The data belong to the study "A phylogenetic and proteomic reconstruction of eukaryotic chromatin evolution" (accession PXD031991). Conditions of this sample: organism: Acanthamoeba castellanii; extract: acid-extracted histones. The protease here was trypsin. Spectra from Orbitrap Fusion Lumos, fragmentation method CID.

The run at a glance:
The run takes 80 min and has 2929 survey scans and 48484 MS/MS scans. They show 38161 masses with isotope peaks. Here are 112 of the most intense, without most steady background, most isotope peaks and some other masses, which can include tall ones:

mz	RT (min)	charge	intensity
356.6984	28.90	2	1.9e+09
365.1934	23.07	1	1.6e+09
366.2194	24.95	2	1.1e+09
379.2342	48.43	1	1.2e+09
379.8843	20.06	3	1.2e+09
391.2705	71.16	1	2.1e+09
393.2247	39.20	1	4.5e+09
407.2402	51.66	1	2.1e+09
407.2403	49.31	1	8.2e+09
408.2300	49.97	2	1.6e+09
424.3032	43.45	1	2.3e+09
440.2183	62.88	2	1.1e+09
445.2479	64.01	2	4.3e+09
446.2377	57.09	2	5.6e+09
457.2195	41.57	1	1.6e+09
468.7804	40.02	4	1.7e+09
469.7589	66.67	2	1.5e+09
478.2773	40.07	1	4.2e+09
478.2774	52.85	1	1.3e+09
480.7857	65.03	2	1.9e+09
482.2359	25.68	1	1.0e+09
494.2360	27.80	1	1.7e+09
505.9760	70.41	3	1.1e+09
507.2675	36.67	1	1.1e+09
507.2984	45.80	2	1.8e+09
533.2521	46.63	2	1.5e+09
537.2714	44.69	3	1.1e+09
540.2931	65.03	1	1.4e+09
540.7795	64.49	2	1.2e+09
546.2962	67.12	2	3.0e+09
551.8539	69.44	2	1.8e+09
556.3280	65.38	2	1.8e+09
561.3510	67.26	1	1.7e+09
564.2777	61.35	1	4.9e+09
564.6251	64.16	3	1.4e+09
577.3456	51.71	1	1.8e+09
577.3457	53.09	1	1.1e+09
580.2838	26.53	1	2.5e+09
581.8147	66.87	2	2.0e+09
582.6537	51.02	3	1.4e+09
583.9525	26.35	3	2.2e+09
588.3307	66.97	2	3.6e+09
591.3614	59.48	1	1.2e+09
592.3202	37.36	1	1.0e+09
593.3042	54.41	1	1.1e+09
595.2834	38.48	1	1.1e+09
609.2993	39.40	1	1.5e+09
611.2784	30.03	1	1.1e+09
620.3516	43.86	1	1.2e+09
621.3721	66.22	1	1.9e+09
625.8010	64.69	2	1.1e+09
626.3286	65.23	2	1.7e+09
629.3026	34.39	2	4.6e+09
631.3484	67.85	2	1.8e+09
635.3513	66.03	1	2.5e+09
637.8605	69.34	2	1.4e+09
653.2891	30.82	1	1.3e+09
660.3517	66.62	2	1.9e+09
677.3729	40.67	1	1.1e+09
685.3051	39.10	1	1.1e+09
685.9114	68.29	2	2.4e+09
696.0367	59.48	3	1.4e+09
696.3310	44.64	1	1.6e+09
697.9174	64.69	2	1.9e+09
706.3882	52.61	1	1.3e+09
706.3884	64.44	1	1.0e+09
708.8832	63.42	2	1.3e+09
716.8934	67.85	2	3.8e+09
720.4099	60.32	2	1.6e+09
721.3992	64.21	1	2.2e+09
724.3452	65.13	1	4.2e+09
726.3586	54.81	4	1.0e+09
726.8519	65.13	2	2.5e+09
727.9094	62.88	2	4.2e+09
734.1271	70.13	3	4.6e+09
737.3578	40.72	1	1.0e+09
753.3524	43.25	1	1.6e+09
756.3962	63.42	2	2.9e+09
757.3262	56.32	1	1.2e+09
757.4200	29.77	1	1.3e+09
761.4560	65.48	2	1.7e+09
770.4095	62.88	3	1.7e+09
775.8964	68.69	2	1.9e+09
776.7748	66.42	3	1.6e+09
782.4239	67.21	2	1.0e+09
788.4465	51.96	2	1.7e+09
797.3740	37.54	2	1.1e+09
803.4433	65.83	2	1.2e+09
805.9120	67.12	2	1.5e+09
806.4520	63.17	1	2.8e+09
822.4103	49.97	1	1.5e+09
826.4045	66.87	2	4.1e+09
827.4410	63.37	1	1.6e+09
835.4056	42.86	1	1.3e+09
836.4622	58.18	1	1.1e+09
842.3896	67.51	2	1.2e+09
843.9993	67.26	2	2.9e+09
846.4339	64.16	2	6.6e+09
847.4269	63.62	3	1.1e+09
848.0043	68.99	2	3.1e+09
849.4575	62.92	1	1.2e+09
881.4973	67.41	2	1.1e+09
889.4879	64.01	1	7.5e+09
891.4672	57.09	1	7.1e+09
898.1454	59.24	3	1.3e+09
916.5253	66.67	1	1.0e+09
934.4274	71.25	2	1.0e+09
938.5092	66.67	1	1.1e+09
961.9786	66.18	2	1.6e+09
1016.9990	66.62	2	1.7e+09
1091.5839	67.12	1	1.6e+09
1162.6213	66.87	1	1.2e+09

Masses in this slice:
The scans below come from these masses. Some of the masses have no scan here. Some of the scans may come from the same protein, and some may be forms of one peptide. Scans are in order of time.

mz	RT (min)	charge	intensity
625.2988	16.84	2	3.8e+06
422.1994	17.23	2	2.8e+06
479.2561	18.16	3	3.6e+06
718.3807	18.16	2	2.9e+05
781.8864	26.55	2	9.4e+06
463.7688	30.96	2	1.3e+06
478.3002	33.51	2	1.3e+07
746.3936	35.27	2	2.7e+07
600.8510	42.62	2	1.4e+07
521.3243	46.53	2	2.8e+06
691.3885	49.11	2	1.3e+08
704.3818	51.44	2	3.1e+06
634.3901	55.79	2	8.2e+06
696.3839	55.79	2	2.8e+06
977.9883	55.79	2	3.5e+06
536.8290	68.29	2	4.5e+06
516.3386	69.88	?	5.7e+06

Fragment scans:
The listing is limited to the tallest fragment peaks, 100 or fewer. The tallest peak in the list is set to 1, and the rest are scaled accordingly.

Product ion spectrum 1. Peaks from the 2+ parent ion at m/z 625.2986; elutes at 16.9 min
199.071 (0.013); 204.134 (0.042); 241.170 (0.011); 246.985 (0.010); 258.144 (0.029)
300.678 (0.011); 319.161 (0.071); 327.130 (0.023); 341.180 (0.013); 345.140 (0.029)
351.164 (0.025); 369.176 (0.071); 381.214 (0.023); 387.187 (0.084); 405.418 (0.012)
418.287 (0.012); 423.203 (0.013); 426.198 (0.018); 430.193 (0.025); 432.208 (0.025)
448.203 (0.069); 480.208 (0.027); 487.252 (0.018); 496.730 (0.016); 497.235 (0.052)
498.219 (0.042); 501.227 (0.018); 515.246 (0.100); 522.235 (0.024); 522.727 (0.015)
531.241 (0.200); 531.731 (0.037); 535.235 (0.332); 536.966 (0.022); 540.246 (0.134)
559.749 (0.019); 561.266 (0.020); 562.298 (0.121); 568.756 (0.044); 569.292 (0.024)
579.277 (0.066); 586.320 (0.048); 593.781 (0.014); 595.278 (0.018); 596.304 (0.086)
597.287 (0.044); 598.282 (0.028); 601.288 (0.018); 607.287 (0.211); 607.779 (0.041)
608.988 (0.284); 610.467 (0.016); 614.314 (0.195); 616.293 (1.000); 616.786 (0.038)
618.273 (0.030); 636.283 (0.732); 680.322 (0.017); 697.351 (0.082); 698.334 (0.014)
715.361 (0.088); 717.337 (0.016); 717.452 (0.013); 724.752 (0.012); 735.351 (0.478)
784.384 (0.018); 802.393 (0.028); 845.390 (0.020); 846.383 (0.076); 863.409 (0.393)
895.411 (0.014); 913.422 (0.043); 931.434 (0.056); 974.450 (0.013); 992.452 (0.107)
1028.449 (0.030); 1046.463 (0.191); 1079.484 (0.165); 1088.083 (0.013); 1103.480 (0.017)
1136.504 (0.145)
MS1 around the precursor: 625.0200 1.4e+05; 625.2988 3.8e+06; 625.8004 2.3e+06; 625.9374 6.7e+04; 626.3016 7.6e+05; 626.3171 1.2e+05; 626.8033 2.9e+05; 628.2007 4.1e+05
Best candidate: LGSEQVTSEDGK
Probability: 99%
Fragment assignments:
- y2+, 204.134
- b3+, 258.144
- y3+, 319.161
- internal SEQ-H2O, 327.130
- internal SEQ, 345.140
- b4-H2O+, 369.176
- b4+, 387.187
- y8-H2O++, 423.203
- y4-H2O+, 430.193
- y8++, 432.208
- y4+, 448.203
- a5+, 487.252
- y9++, 496.730
- b5-H2O+, 497.235
- b5-NH3+, 498.219
- b5+, 515.246
- y10-H2O++, 531.241
- y10-NH3++, 531.731
- y5+, 535.235
- y10++, 540.246
- y11-H2O++, 559.749
- y11++, 568.756
- a6+, 586.320
- b6-H2O+, 596.304
- b6-NH3+, 597.287
- b6+, 614.314
- parent-H2O++, 616.293
- parent-NH3++, 616.786
- y6-H2O+, 618.273
- y6+, 636.283
- b7-H2O+, 697.351
- b7-NH3+, 698.334
- b7+, 715.361
- y7-H2O+, 717.337
- y7+, 735.351
- b8-H2O+, 784.384
- b8+, 802.393
- y8-NH3+, 846.383
- y8+, 863.409
- b9-H2O+, 913.422
- b9+, 931.434
- y9-H2O+, 974.450
- y9+, 992.452
- b10-H2O+, 1028.449
- b10+, 1046.463
- y10+, 1079.484
- b11+, 1103.480
- y11+, 1136.504

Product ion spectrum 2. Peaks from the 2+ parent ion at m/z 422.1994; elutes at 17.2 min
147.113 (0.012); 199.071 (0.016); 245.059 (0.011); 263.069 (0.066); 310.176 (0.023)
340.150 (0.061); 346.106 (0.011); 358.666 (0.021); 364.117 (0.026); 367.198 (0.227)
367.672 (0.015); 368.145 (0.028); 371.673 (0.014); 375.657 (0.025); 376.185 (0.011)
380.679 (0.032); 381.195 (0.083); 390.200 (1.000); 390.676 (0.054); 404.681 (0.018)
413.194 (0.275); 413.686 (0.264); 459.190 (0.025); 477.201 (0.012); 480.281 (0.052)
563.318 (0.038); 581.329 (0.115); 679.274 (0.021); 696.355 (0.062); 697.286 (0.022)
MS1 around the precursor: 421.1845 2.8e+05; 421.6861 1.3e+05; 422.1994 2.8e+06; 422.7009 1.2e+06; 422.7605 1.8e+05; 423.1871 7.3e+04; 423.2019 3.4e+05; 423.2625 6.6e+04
Best candidate: M[+15.9949]DTIGYK
Probability: 99%
Fragment assignments:
- y1+, 147.113
- b2-CH4SO+, 199.071
- b2-H2O+, 245.059
- b2+, 263.069
- y2+, 310.176
- b3-H2O+, 346.106
- b3+, 364.117
- y3+, 367.198
- parent-CH4SO++, 390.200
- parent-H2O++, 413.194
- parent-NH3++, 413.686
- b4-H2O+, 459.190
- b4+, 477.201
- y4+, 480.281
- y5-H2O+, 563.318
- y5+, 581.329
- b6-H2O+, 679.274
- y6+, 696.355
- b6+, 697.286

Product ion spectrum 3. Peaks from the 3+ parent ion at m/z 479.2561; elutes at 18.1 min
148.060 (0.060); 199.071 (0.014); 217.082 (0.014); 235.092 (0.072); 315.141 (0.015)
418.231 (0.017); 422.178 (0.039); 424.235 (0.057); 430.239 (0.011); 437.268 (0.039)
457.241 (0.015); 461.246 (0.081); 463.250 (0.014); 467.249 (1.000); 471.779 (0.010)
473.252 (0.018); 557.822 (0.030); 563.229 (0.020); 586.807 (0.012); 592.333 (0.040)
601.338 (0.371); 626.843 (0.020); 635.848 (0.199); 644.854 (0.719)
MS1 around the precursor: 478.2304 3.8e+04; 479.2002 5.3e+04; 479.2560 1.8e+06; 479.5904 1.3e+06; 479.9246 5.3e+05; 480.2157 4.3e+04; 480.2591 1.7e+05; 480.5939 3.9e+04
Best candidate: LNHVKPLASPGSSE
Probability: 90%
Fragment assignments:
- y1+, 148.060
- y2-H2O+, 217.082
- y2+, 235.092
- b8++, 437.268
- b9-H2O++, 471.779
- parent-H2O+++, 473.252
- b11++, 557.822
- y6+, 563.229
- b12-H2O++, 592.333
- b12++, 601.338
- b13-H2O++, 635.848
- b13++, 644.854

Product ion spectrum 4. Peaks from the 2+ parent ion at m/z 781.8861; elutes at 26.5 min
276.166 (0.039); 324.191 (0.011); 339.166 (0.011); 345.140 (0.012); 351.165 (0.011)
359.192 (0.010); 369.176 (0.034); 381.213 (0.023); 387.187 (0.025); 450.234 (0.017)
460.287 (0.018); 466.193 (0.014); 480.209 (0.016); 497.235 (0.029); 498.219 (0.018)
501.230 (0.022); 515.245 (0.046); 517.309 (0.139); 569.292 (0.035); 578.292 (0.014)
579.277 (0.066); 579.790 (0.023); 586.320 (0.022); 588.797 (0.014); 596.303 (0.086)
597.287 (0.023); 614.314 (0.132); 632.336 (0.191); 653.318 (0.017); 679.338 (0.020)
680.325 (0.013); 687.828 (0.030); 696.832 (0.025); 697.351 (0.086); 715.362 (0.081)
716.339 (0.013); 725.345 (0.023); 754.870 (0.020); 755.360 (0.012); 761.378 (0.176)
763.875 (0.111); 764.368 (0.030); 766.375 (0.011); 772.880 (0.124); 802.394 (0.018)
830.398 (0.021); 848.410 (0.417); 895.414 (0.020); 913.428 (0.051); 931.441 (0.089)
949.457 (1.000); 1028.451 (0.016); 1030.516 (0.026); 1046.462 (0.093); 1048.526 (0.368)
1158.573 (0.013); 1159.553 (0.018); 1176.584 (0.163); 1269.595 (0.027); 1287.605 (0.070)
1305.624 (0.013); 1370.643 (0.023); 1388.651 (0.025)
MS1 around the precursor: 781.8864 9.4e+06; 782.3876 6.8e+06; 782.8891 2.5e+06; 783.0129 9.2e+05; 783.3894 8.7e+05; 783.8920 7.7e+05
Against scan 1, this peptide measures about 313.18 Da heavier. The peaks in common include scan 1's b4+, b5+, b6+, b7+, b8+, b9+ and b10+. Moved by the same mass: that scan's y2+ to 517.309 (y4+ here), y3+ to 632.336 (y5+ here), y4+ to 761.378 (y6+ here), y5+ to 848.410 (y7+ here), y6+ to 949.457 (y8+ here).
Best candidate: LGSEQVTSEDGK[+56.0262]TR
Probability: 90%
Fragment assignments:
- y2+, 276.166
- internal SEQ, 345.140
- a4+, 359.192
- b4-H2O+, 369.176
- b4+, 387.187
- y3+, 460.287
- b5-H2O+, 497.235
- b5-NH3+, 498.219
- b5+, 515.245
- y4+, 517.309
- y10-H2O++, 579.790
- a6+, 586.320
- y10++, 588.797
- b6-H2O+, 596.303
- b6-NH3+, 597.287
- b6+, 614.314
- y5+, 632.336
- y11++, 653.318
- y12-H2O++, 687.828
- y12++, 696.832
- b7-H2O+, 697.351
- b7+, 715.362
- y13-H2O++, 716.339
- y13++, 725.345
- y6+, 761.378
- parent-H2O++, 772.880
- b8+, 802.394
- y7-H2O+, 830.398
- y7+, 848.410
- b9-H2O+, 913.428
- b9+, 931.441
- y8+, 949.457
- b10-H2O+, 1028.451
- y9-H2O+, 1030.516
- b10+, 1046.462
- y9+, 1048.526
- y10-H2O+, 1158.573
- y10-NH3+, 1159.553
- y10+, 1176.584
- b12-H2O+, 1269.595
- b12+, 1287.605
- y11+, 1305.624
- b13-H2O+, 1370.643
- b13+, 1388.651

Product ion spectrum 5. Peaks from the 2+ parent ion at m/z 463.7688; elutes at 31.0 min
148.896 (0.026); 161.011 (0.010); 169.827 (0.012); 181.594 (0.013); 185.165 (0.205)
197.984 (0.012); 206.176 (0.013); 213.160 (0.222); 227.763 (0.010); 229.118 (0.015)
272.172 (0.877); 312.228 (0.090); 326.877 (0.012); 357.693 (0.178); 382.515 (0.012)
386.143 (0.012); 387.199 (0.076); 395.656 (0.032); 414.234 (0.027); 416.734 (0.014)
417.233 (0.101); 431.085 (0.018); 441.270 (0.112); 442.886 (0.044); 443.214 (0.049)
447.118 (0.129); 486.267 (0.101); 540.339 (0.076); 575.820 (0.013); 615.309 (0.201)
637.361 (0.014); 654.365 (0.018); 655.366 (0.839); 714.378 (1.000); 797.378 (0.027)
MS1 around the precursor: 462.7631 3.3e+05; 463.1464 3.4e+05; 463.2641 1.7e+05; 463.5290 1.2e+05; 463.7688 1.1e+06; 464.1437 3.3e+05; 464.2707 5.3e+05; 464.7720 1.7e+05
Best candidate: VIVEVDPR
Probability: 99%
Fragment assignments:
- a2+, 185.165
- b2+, 213.160
- internal VE, 229.118
- y2+, 272.172
- b3+, 312.228
- y6++, 357.693
- y3+, 387.199
- y7++, 414.234
- b4+, 441.270
- internal VEVD, 443.214
- y4+, 486.267
- b5+, 540.339
- y5+, 615.309
- b6-H2O+, 637.361
- b6+, 655.366
- y6+, 714.378

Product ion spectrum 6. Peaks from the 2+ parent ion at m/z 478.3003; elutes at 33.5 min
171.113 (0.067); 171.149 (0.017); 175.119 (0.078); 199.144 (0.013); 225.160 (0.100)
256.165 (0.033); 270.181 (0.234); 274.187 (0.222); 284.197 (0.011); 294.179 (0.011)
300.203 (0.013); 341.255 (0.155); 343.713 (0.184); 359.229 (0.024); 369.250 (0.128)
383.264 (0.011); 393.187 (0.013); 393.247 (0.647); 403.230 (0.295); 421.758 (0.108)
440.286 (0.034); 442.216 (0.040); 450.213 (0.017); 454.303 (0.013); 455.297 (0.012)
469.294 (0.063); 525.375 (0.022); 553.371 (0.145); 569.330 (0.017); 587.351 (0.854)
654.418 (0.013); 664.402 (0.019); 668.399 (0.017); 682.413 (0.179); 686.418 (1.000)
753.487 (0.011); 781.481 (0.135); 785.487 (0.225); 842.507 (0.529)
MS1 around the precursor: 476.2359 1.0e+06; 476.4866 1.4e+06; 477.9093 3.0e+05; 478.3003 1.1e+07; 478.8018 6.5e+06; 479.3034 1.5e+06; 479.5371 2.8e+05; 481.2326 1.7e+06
Best candidate: IGVVK[+56.0262]EVR
Probability: 90%
Fragment assignments:
- b2+, 171.113
- internal VV-CO, 171.149
- y1+, 175.119
- internal VV, 199.144
- internal GVV, 256.165
- b3+, 270.181
- y2+, 274.187
- internal VK[+56.0262], 284.197
- y4++, 294.179
- a4+, 341.255
- y5++, 343.713
- b4+, 369.250
- internal VVK[+56.0262], 383.264
- y6++, 393.247
- y3+, 403.230
- y7++, 421.758
- internal GVVK[+56.0262], 440.286
- parent-H2O++, 469.294
- a5+, 525.375
- b5+, 553.371
- y4+, 587.351
- a6+, 654.418
- b6-H2O+, 664.402
- b6+, 682.413
- y5+, 686.418
- a7+, 753.487
- b7+, 781.481
- y6+, 785.487
- y7+, 842.507

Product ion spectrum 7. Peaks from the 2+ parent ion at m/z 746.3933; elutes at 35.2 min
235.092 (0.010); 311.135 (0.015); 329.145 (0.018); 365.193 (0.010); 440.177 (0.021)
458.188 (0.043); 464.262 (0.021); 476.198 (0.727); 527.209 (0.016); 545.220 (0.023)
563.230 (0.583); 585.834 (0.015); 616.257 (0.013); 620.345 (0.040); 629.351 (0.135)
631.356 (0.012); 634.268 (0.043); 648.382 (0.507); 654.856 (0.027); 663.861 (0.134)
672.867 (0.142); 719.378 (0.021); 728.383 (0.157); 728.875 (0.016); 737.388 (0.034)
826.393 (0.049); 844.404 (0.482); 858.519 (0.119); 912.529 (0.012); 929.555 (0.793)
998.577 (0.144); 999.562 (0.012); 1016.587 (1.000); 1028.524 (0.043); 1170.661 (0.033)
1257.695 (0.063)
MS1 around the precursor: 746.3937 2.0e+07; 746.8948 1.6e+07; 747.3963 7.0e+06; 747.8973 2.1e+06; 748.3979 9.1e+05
Relative to scan 3, the neutral mass is about 56.03 Da heavier. Recurring here: that scan's y2+ and y6+. Moved by the same mass, divided by the ion's charge: that scan's b11++ to 585.834, b12++ to 629.351, b13++ to 672.867.
Best candidate: LNHVK[+56.0262]PLASPGSSE
Probability: 90%
Fragment assignments:
- y2+, 235.092
- internal SPGS, 329.145
- b3+, 365.193
- y5-H2O+, 458.188
- b4+, 464.262
- y5+, 476.198
- y6-H2O+, 545.220
- y6+, 563.230
- b11++, 585.834
- y7-H2O+, 616.257
- b12-H2O++, 620.345
- b12++, 629.351
- b5-NH3+, 631.356
- y7+, 634.268
- b5+, 648.382
- b13-H2O++, 663.861
- b13++, 672.867
- parent-H2O++, 737.388
- y9-H2O+, 826.393
- y9+, 844.404
- b7+, 858.519
- b8-NH3+, 912.529
- b8+, 929.555
- b9-H2O+, 998.577
- b9-NH3+, 999.562
- b9+, 1016.587
- y10+, 1028.524
- b11+, 1170.661
- b12+, 1257.695

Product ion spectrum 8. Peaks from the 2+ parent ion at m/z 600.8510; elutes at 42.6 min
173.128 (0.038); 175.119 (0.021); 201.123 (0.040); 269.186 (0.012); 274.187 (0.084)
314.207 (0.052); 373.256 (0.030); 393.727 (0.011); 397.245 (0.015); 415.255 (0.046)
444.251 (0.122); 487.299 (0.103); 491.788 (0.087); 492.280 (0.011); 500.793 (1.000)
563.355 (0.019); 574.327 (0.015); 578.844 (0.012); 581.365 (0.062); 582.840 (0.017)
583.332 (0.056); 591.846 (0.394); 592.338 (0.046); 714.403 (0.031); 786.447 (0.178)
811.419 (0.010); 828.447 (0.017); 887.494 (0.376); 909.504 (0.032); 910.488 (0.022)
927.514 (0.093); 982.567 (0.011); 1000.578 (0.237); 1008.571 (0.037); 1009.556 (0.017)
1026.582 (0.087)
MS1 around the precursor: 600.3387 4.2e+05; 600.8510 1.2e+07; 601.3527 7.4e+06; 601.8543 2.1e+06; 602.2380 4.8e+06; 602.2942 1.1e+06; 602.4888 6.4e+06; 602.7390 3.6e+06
Best candidate: SILTK[+56.0262]DNVVR
Probability: 45%
Other possibilities: other (prob. 55%)
Fragment assignments:
- a2+, 173.128
- y1+, 175.119
- b2+, 201.123
- y2+, 274.187
- b3+, 314.207
- y3+, 373.256
- y6++, 393.727
- b4-H2O+, 397.245
- b4+, 415.255
- y7++, 444.251
- y4+, 487.299
- y8-H2O++, 491.788
- y8-NH3++, 492.280
- y8++, 500.793
- b5-H2O+, 581.365
- parent-H2O++, 591.846
- parent-NH3++, 592.338
- b6+, 714.403
- y6+, 786.447
- b7-NH3+, 811.419
- b7+, 828.447
- y7+, 887.494
- b8-H2O+, 909.504
- b8-NH3+, 910.488
- b8+, 927.514
- y8-H2O+, 982.567
- y8+, 1000.578
- b9-H2O+, 1008.571
- b9-NH3+, 1009.556
- b9+, 1026.582

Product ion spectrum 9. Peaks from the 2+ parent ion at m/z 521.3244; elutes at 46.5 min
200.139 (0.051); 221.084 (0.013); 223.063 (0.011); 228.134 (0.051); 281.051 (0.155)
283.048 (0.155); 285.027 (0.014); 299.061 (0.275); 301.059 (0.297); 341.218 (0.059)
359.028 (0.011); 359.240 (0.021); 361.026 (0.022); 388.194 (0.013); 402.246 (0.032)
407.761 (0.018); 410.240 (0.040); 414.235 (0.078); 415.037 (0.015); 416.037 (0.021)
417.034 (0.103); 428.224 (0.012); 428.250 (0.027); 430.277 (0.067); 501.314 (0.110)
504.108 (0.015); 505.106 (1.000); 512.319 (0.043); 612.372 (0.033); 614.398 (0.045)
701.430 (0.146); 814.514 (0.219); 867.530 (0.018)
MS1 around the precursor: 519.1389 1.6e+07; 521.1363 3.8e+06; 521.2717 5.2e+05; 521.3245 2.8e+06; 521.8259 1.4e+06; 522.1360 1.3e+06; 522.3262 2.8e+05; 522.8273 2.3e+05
Best candidate: NILSIAAK[+56.0262]R
Probability: 90%
Fragment assignments:
- a2+, 200.139
- b2+, 228.134
- b3+, 341.218
- y2+, 359.240
- y7++, 407.761
- b4-H2O+, 410.240
- b4+, 428.250
- y3+, 430.277
- y4+, 501.314
- parent-H2O++, 512.319
- b6+, 612.372
- y5+, 614.398
- y6+, 701.430
- y7+, 814.514
- b8+, 867.530

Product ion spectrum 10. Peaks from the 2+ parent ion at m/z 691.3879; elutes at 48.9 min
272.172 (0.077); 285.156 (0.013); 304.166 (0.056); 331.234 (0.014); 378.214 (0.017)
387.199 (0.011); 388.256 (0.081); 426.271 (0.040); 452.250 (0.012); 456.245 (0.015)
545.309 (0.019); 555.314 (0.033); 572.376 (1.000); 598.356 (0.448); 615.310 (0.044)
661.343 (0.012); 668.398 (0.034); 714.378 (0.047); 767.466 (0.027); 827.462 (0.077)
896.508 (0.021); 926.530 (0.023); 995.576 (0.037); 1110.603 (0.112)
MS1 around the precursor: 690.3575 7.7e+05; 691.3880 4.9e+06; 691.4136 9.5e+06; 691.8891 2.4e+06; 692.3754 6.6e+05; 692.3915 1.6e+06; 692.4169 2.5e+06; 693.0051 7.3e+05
Relative to scan 5, this peptide measures about 455.24 Da heavier. The peaks in common include that scan's y2+, y3+, y5+ and y6+. Shifted by that mass: scan 5's b2+ to 668.398 (b6+ here), b3+ to 767.466 (b7+ here), b4+ to 896.508 (b8+ here), b5+ to 995.576 (b9+ here), b6+ to 1110.603 (b10+ here).
Best candidate: VGDK[+56.0262]VIVEVDPR
Probability: 65%
Other possibilities: other (prob. 35%)
Fragment assignments:
- y2+, 272.172
- y3+, 387.199
- b4+, 456.245
- b5+, 555.314
- y5+, 615.310
- b6+, 668.398
- y6+, 714.378
- b7+, 767.466
- y7+, 827.462
- b8+, 896.508
- y8+, 926.530
- b9+, 995.576
- b10+, 1110.603

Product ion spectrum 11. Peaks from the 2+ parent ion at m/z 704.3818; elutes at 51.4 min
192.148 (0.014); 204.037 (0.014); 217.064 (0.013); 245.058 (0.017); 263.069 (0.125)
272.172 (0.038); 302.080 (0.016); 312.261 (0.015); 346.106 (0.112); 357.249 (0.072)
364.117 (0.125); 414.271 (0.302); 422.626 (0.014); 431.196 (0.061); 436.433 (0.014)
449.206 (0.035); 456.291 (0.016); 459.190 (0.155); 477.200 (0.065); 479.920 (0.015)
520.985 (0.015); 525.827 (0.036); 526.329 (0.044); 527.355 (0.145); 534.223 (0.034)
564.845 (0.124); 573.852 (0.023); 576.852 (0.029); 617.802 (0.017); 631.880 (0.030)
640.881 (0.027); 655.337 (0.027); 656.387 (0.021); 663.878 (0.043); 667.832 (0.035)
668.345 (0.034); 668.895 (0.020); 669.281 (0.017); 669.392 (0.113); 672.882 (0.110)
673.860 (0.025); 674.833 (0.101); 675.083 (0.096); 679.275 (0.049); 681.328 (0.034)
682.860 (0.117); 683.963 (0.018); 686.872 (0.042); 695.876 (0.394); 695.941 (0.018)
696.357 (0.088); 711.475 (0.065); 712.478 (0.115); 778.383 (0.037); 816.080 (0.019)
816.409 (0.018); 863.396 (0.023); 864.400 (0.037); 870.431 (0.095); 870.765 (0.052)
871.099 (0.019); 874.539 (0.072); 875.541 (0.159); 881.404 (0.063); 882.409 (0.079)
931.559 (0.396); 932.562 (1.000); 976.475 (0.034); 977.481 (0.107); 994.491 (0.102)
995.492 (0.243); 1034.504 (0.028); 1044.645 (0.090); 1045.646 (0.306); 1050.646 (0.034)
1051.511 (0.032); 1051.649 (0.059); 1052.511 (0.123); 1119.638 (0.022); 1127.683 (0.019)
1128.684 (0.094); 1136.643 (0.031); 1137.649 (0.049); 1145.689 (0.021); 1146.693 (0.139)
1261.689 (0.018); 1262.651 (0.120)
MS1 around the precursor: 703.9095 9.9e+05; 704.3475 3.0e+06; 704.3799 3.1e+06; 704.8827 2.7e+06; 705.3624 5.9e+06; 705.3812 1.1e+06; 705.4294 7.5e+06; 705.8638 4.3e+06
Compared with scan 2, this peptide measures about 564.36 Da heavier. The peaks in common include scan 2's b2+, b3+ and b4+. Shifted by that mass: scan 2's y1+ to 711.475 (y6+ here), y2+ to 874.539 (y7+ here), y3+ to 931.559 (y8+ here), y4+ to 1044.645 (y9+ here), y5+ to 1145.689 (y10+ here).
Best candidate: M[+15.9949]DTIGYK[+56.0262]IGPIK
Probability: 90%
Fragment assignments:
- b2-H2O+, 245.058
- b2+, 263.069
- b3-H2O+, 346.106
- y3+, 357.249
- b3+, 364.117
- y4+, 414.271
- a4+, 449.206
- b4-H2O+, 459.190
- b4+, 477.200
- y5+, 527.355
- b5+, 534.223
- b6-H2O+, 679.275
- y6+, 711.475
- b7-H2O+, 863.396
- y7+, 874.539
- b7+, 881.404
- y8+, 931.559
- b8-H2O+, 976.475
- b8+, 994.491
- y9+, 1044.645
- b9+, 1051.511
- y10-H2O+, 1127.683
- y10+, 1145.689

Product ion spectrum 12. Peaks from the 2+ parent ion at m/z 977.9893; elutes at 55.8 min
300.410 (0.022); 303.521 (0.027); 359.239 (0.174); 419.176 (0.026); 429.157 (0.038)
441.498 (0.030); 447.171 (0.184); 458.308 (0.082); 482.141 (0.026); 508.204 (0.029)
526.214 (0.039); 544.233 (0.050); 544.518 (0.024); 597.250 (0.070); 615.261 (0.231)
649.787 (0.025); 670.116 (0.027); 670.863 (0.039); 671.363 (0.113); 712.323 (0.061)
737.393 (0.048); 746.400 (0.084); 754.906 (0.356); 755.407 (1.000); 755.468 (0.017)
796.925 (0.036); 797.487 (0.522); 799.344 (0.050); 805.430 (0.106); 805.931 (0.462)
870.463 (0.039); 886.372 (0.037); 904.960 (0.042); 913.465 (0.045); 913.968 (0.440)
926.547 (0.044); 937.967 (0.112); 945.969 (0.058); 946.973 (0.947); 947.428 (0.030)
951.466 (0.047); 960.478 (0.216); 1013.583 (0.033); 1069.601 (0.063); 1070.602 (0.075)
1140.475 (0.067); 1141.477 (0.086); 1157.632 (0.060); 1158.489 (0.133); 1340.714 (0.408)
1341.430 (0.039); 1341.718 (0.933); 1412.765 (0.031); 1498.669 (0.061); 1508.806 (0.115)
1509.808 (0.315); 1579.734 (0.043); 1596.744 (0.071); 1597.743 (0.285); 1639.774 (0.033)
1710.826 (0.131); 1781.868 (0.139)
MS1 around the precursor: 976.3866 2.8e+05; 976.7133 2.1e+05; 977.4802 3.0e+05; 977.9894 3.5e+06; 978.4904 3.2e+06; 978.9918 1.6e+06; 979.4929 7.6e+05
Best candidate: [+42.0106]-SSETPAPSSGSQPELVLAR
Probability: 99%
Fragment assignments:
- y3+, 359.239
- a4+, 419.176
- b4-H2O+, 429.157
- b4+, 447.171
- y4+, 458.308
- b5-H2O+, 526.214
- internal PSSGSQ, 544.233
- b6-H2O+, 597.250
- b6+, 615.261
- y13++, 670.863
- y15-NH3++, 746.400
- y15++, 754.906
- y7+, 797.487
- b8+, 799.344
- y16++, 805.430
- b9+, 886.372
- y18-NH3++, 904.960
- y18++, 913.465
- y10+, 1069.601
- y10+ isotope, 1070.602
- b12-H2O+, 1140.475
- b12-H2O+ isotope, 1141.477
- b12+, 1158.489
- y13+, 1340.714
- y15+, 1508.806
- b16+, 1596.744

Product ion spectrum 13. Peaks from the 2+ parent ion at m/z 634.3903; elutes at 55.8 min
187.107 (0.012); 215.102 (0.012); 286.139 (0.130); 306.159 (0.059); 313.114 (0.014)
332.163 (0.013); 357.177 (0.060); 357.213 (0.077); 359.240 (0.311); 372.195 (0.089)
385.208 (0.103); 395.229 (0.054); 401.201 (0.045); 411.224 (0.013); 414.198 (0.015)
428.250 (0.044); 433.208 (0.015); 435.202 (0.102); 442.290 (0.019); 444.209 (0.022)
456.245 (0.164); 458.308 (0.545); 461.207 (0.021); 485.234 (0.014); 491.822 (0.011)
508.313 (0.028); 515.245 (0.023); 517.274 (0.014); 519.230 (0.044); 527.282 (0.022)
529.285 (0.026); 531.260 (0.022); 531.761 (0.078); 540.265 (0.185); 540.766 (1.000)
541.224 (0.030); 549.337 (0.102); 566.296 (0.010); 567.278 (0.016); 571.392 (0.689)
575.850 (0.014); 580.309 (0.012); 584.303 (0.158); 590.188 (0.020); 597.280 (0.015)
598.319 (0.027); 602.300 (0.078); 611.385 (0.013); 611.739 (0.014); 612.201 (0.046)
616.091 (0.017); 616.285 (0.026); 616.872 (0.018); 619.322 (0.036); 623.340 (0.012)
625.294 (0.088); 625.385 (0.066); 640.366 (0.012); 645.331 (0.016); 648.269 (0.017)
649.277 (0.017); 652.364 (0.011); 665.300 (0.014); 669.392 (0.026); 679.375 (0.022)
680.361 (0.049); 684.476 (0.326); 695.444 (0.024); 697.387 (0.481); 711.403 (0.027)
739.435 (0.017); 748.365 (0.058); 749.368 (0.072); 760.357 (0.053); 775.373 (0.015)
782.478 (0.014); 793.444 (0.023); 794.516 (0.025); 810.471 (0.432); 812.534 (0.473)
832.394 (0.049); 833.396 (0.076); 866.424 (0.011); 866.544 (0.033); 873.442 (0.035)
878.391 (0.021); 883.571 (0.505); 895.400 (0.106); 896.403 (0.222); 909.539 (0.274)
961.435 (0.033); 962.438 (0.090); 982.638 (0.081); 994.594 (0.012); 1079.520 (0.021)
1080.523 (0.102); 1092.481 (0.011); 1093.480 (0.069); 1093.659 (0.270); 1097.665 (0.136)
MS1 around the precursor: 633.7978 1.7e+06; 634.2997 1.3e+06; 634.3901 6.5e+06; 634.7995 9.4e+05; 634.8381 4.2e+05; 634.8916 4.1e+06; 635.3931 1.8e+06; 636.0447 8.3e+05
Best candidate: AVDVAQIIVK[+56.0262]R
Probability: 90%
Fragment assignments:
- internal VD-CO, 187.107
- internal VD, 215.102
- b3+, 286.139
- a4+, 357.213
- y2+, 359.240
- b4+, 385.208
- internal DVAQ, 414.198
- a5+, 428.250
- y7++, 442.290
- b5+, 456.245
- y3+, 458.308
- y8++, 491.822
- y9++, 549.337
- b6-H2O+, 566.296
- b6-NH3+, 567.278
- y4+, 571.392
- b6+, 584.303
- parent-H2O++, 625.385
- a7+, 669.392
- b7-H2O+, 679.375
- b7-NH3+, 680.361
- y5+, 684.476
- b7+, 697.387
- a8+, 782.478
- b8-NH3+, 793.444
- b8+, 810.471
- y6+, 812.534
- y7-NH3+, 866.544
- y7+, 883.571
- b9+, 909.539
- y8+, 982.638
- b10+, 1093.659
- y9+, 1097.665

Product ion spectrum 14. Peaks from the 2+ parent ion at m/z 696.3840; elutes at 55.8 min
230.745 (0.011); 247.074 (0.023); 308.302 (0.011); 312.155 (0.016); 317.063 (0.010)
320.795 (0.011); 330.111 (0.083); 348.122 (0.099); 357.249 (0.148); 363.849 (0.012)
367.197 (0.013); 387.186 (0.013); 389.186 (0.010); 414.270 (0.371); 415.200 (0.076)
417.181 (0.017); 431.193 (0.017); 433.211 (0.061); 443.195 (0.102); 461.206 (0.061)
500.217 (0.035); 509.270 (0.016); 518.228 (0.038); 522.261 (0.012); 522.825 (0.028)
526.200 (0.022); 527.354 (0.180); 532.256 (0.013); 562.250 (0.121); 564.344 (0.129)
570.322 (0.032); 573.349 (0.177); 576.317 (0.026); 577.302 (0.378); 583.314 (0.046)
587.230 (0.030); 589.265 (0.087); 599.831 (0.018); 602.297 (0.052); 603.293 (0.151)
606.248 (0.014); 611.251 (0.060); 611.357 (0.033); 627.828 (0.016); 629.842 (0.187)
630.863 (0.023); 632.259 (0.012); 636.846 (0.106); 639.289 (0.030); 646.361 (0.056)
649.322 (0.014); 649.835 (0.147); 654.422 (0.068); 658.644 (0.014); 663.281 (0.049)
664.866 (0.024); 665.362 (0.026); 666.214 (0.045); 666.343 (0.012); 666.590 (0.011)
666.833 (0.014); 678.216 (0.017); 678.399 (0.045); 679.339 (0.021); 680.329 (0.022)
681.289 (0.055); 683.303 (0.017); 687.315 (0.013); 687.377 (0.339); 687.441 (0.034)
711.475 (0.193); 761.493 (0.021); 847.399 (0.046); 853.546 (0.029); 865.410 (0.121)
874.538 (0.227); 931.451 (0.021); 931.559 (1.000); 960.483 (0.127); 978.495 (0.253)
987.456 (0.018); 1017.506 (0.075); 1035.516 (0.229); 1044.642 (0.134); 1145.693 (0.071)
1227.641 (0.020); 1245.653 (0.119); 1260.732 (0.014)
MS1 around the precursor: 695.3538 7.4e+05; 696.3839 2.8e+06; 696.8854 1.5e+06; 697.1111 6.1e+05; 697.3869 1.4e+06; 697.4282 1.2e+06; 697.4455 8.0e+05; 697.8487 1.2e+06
Against scan 11, the neutral mass is about 16.00 Da lighter. Recurring here: scan 11's y3+, y4+, y5+, y6+, y7+, y8+, y9+ and y10+. Moved by the same mass: scan 11's b2+ to 247.074, b3+ to 348.122, b4+ to 461.206, b5+ to 518.228, b7+ to 865.410.
Best candidate: MDTIGYK[+56.0262]IGPIK
Probability: 90%
Fragment assignments:
- b2+, 247.074
- b3-H2O+, 330.111
- b3+, 348.122
- y3+, 357.249
- internal DTIG, 387.186
- y4+, 414.270
- b7++, 433.211
- b4-H2O+, 443.195
- b4+, 461.206
- b5-H2O+, 500.217
- b5+, 518.228
- y9++, 522.825
- y5+, 527.354
- y10-H2O++, 564.344
- y10++, 573.349
- y11++, 630.863
- b6-H2O+, 663.281
- b6+, 681.289
- parent-H2O++, 687.377
- y6+, 711.475
- b7-H2O+, 847.399
- b7+, 865.410
- y7+, 874.538
- y8+, 931.559
- b8-H2O+, 960.483
- b8+, 978.495
- b9-H2O+, 1017.506
- b9+, 1035.516
- y9+, 1044.642
- y10+, 1145.693
- b11-H2O+, 1227.641
- b11+, 1245.653

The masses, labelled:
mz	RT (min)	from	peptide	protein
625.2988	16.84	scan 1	LGSEQVTSEDGK	albA
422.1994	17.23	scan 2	M[+15.9949]DTIGYK	albA
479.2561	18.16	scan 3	LNHVKPLASPGSSE	rpl21e
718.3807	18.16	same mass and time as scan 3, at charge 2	LNHVKPLASPGSSE	rpl21e
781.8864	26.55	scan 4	LGSEQVTSEDGK[+56.0262]TR	albA
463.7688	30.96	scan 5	VIVEVDPR	rpl21e
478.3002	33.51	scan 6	IGVVK[+56.0262]EVR	rpl21e
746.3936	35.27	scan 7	LNHVK[+56.0262]PLASPGSSE	rpl21e
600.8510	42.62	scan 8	SILTK[+56.0262]DNVVR (only a guess)	rpl21e, if the peptide is right
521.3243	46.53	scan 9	NILSIAAK[+56.0262]R	hsp21
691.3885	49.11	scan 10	VGDK[+56.0262]VIVEVDPR (uncertain)	rpl21e, if the peptide is right
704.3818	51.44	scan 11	M[+15.9949]DTIGYK[+56.0262]IGPIK	albA
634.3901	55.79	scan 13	AVDVAQIIVK[+56.0262]R	albA
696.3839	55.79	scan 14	MDTIGYK[+56.0262]IGPIK	albA
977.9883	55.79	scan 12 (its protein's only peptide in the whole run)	[+42.0106]-SSETPAPSSGSQPELVLAR	RDD family protein (A0A060HQC1) (rests on one peptide)
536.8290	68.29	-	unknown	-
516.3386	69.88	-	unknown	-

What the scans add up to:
- Scans 1, 2, 4, 11, 13 and 14: 5 peptides of DNA/RNA-binding protein Alba (albA, A0A060HMU9, Nitrososphaera viennensis). These scans cover residues 53-89 of its 102 residues.
- Scans 3, 5, 6 and 7: 3 peptides of Large ribosomal subunit protein eL21 (rpl21e, A0A060HKS5, Nitrososphaera viennensis). These scans cover residues 37-44, 58-65 and 86-99 of its 99 residues. Scans 8 and 10 may belong here too.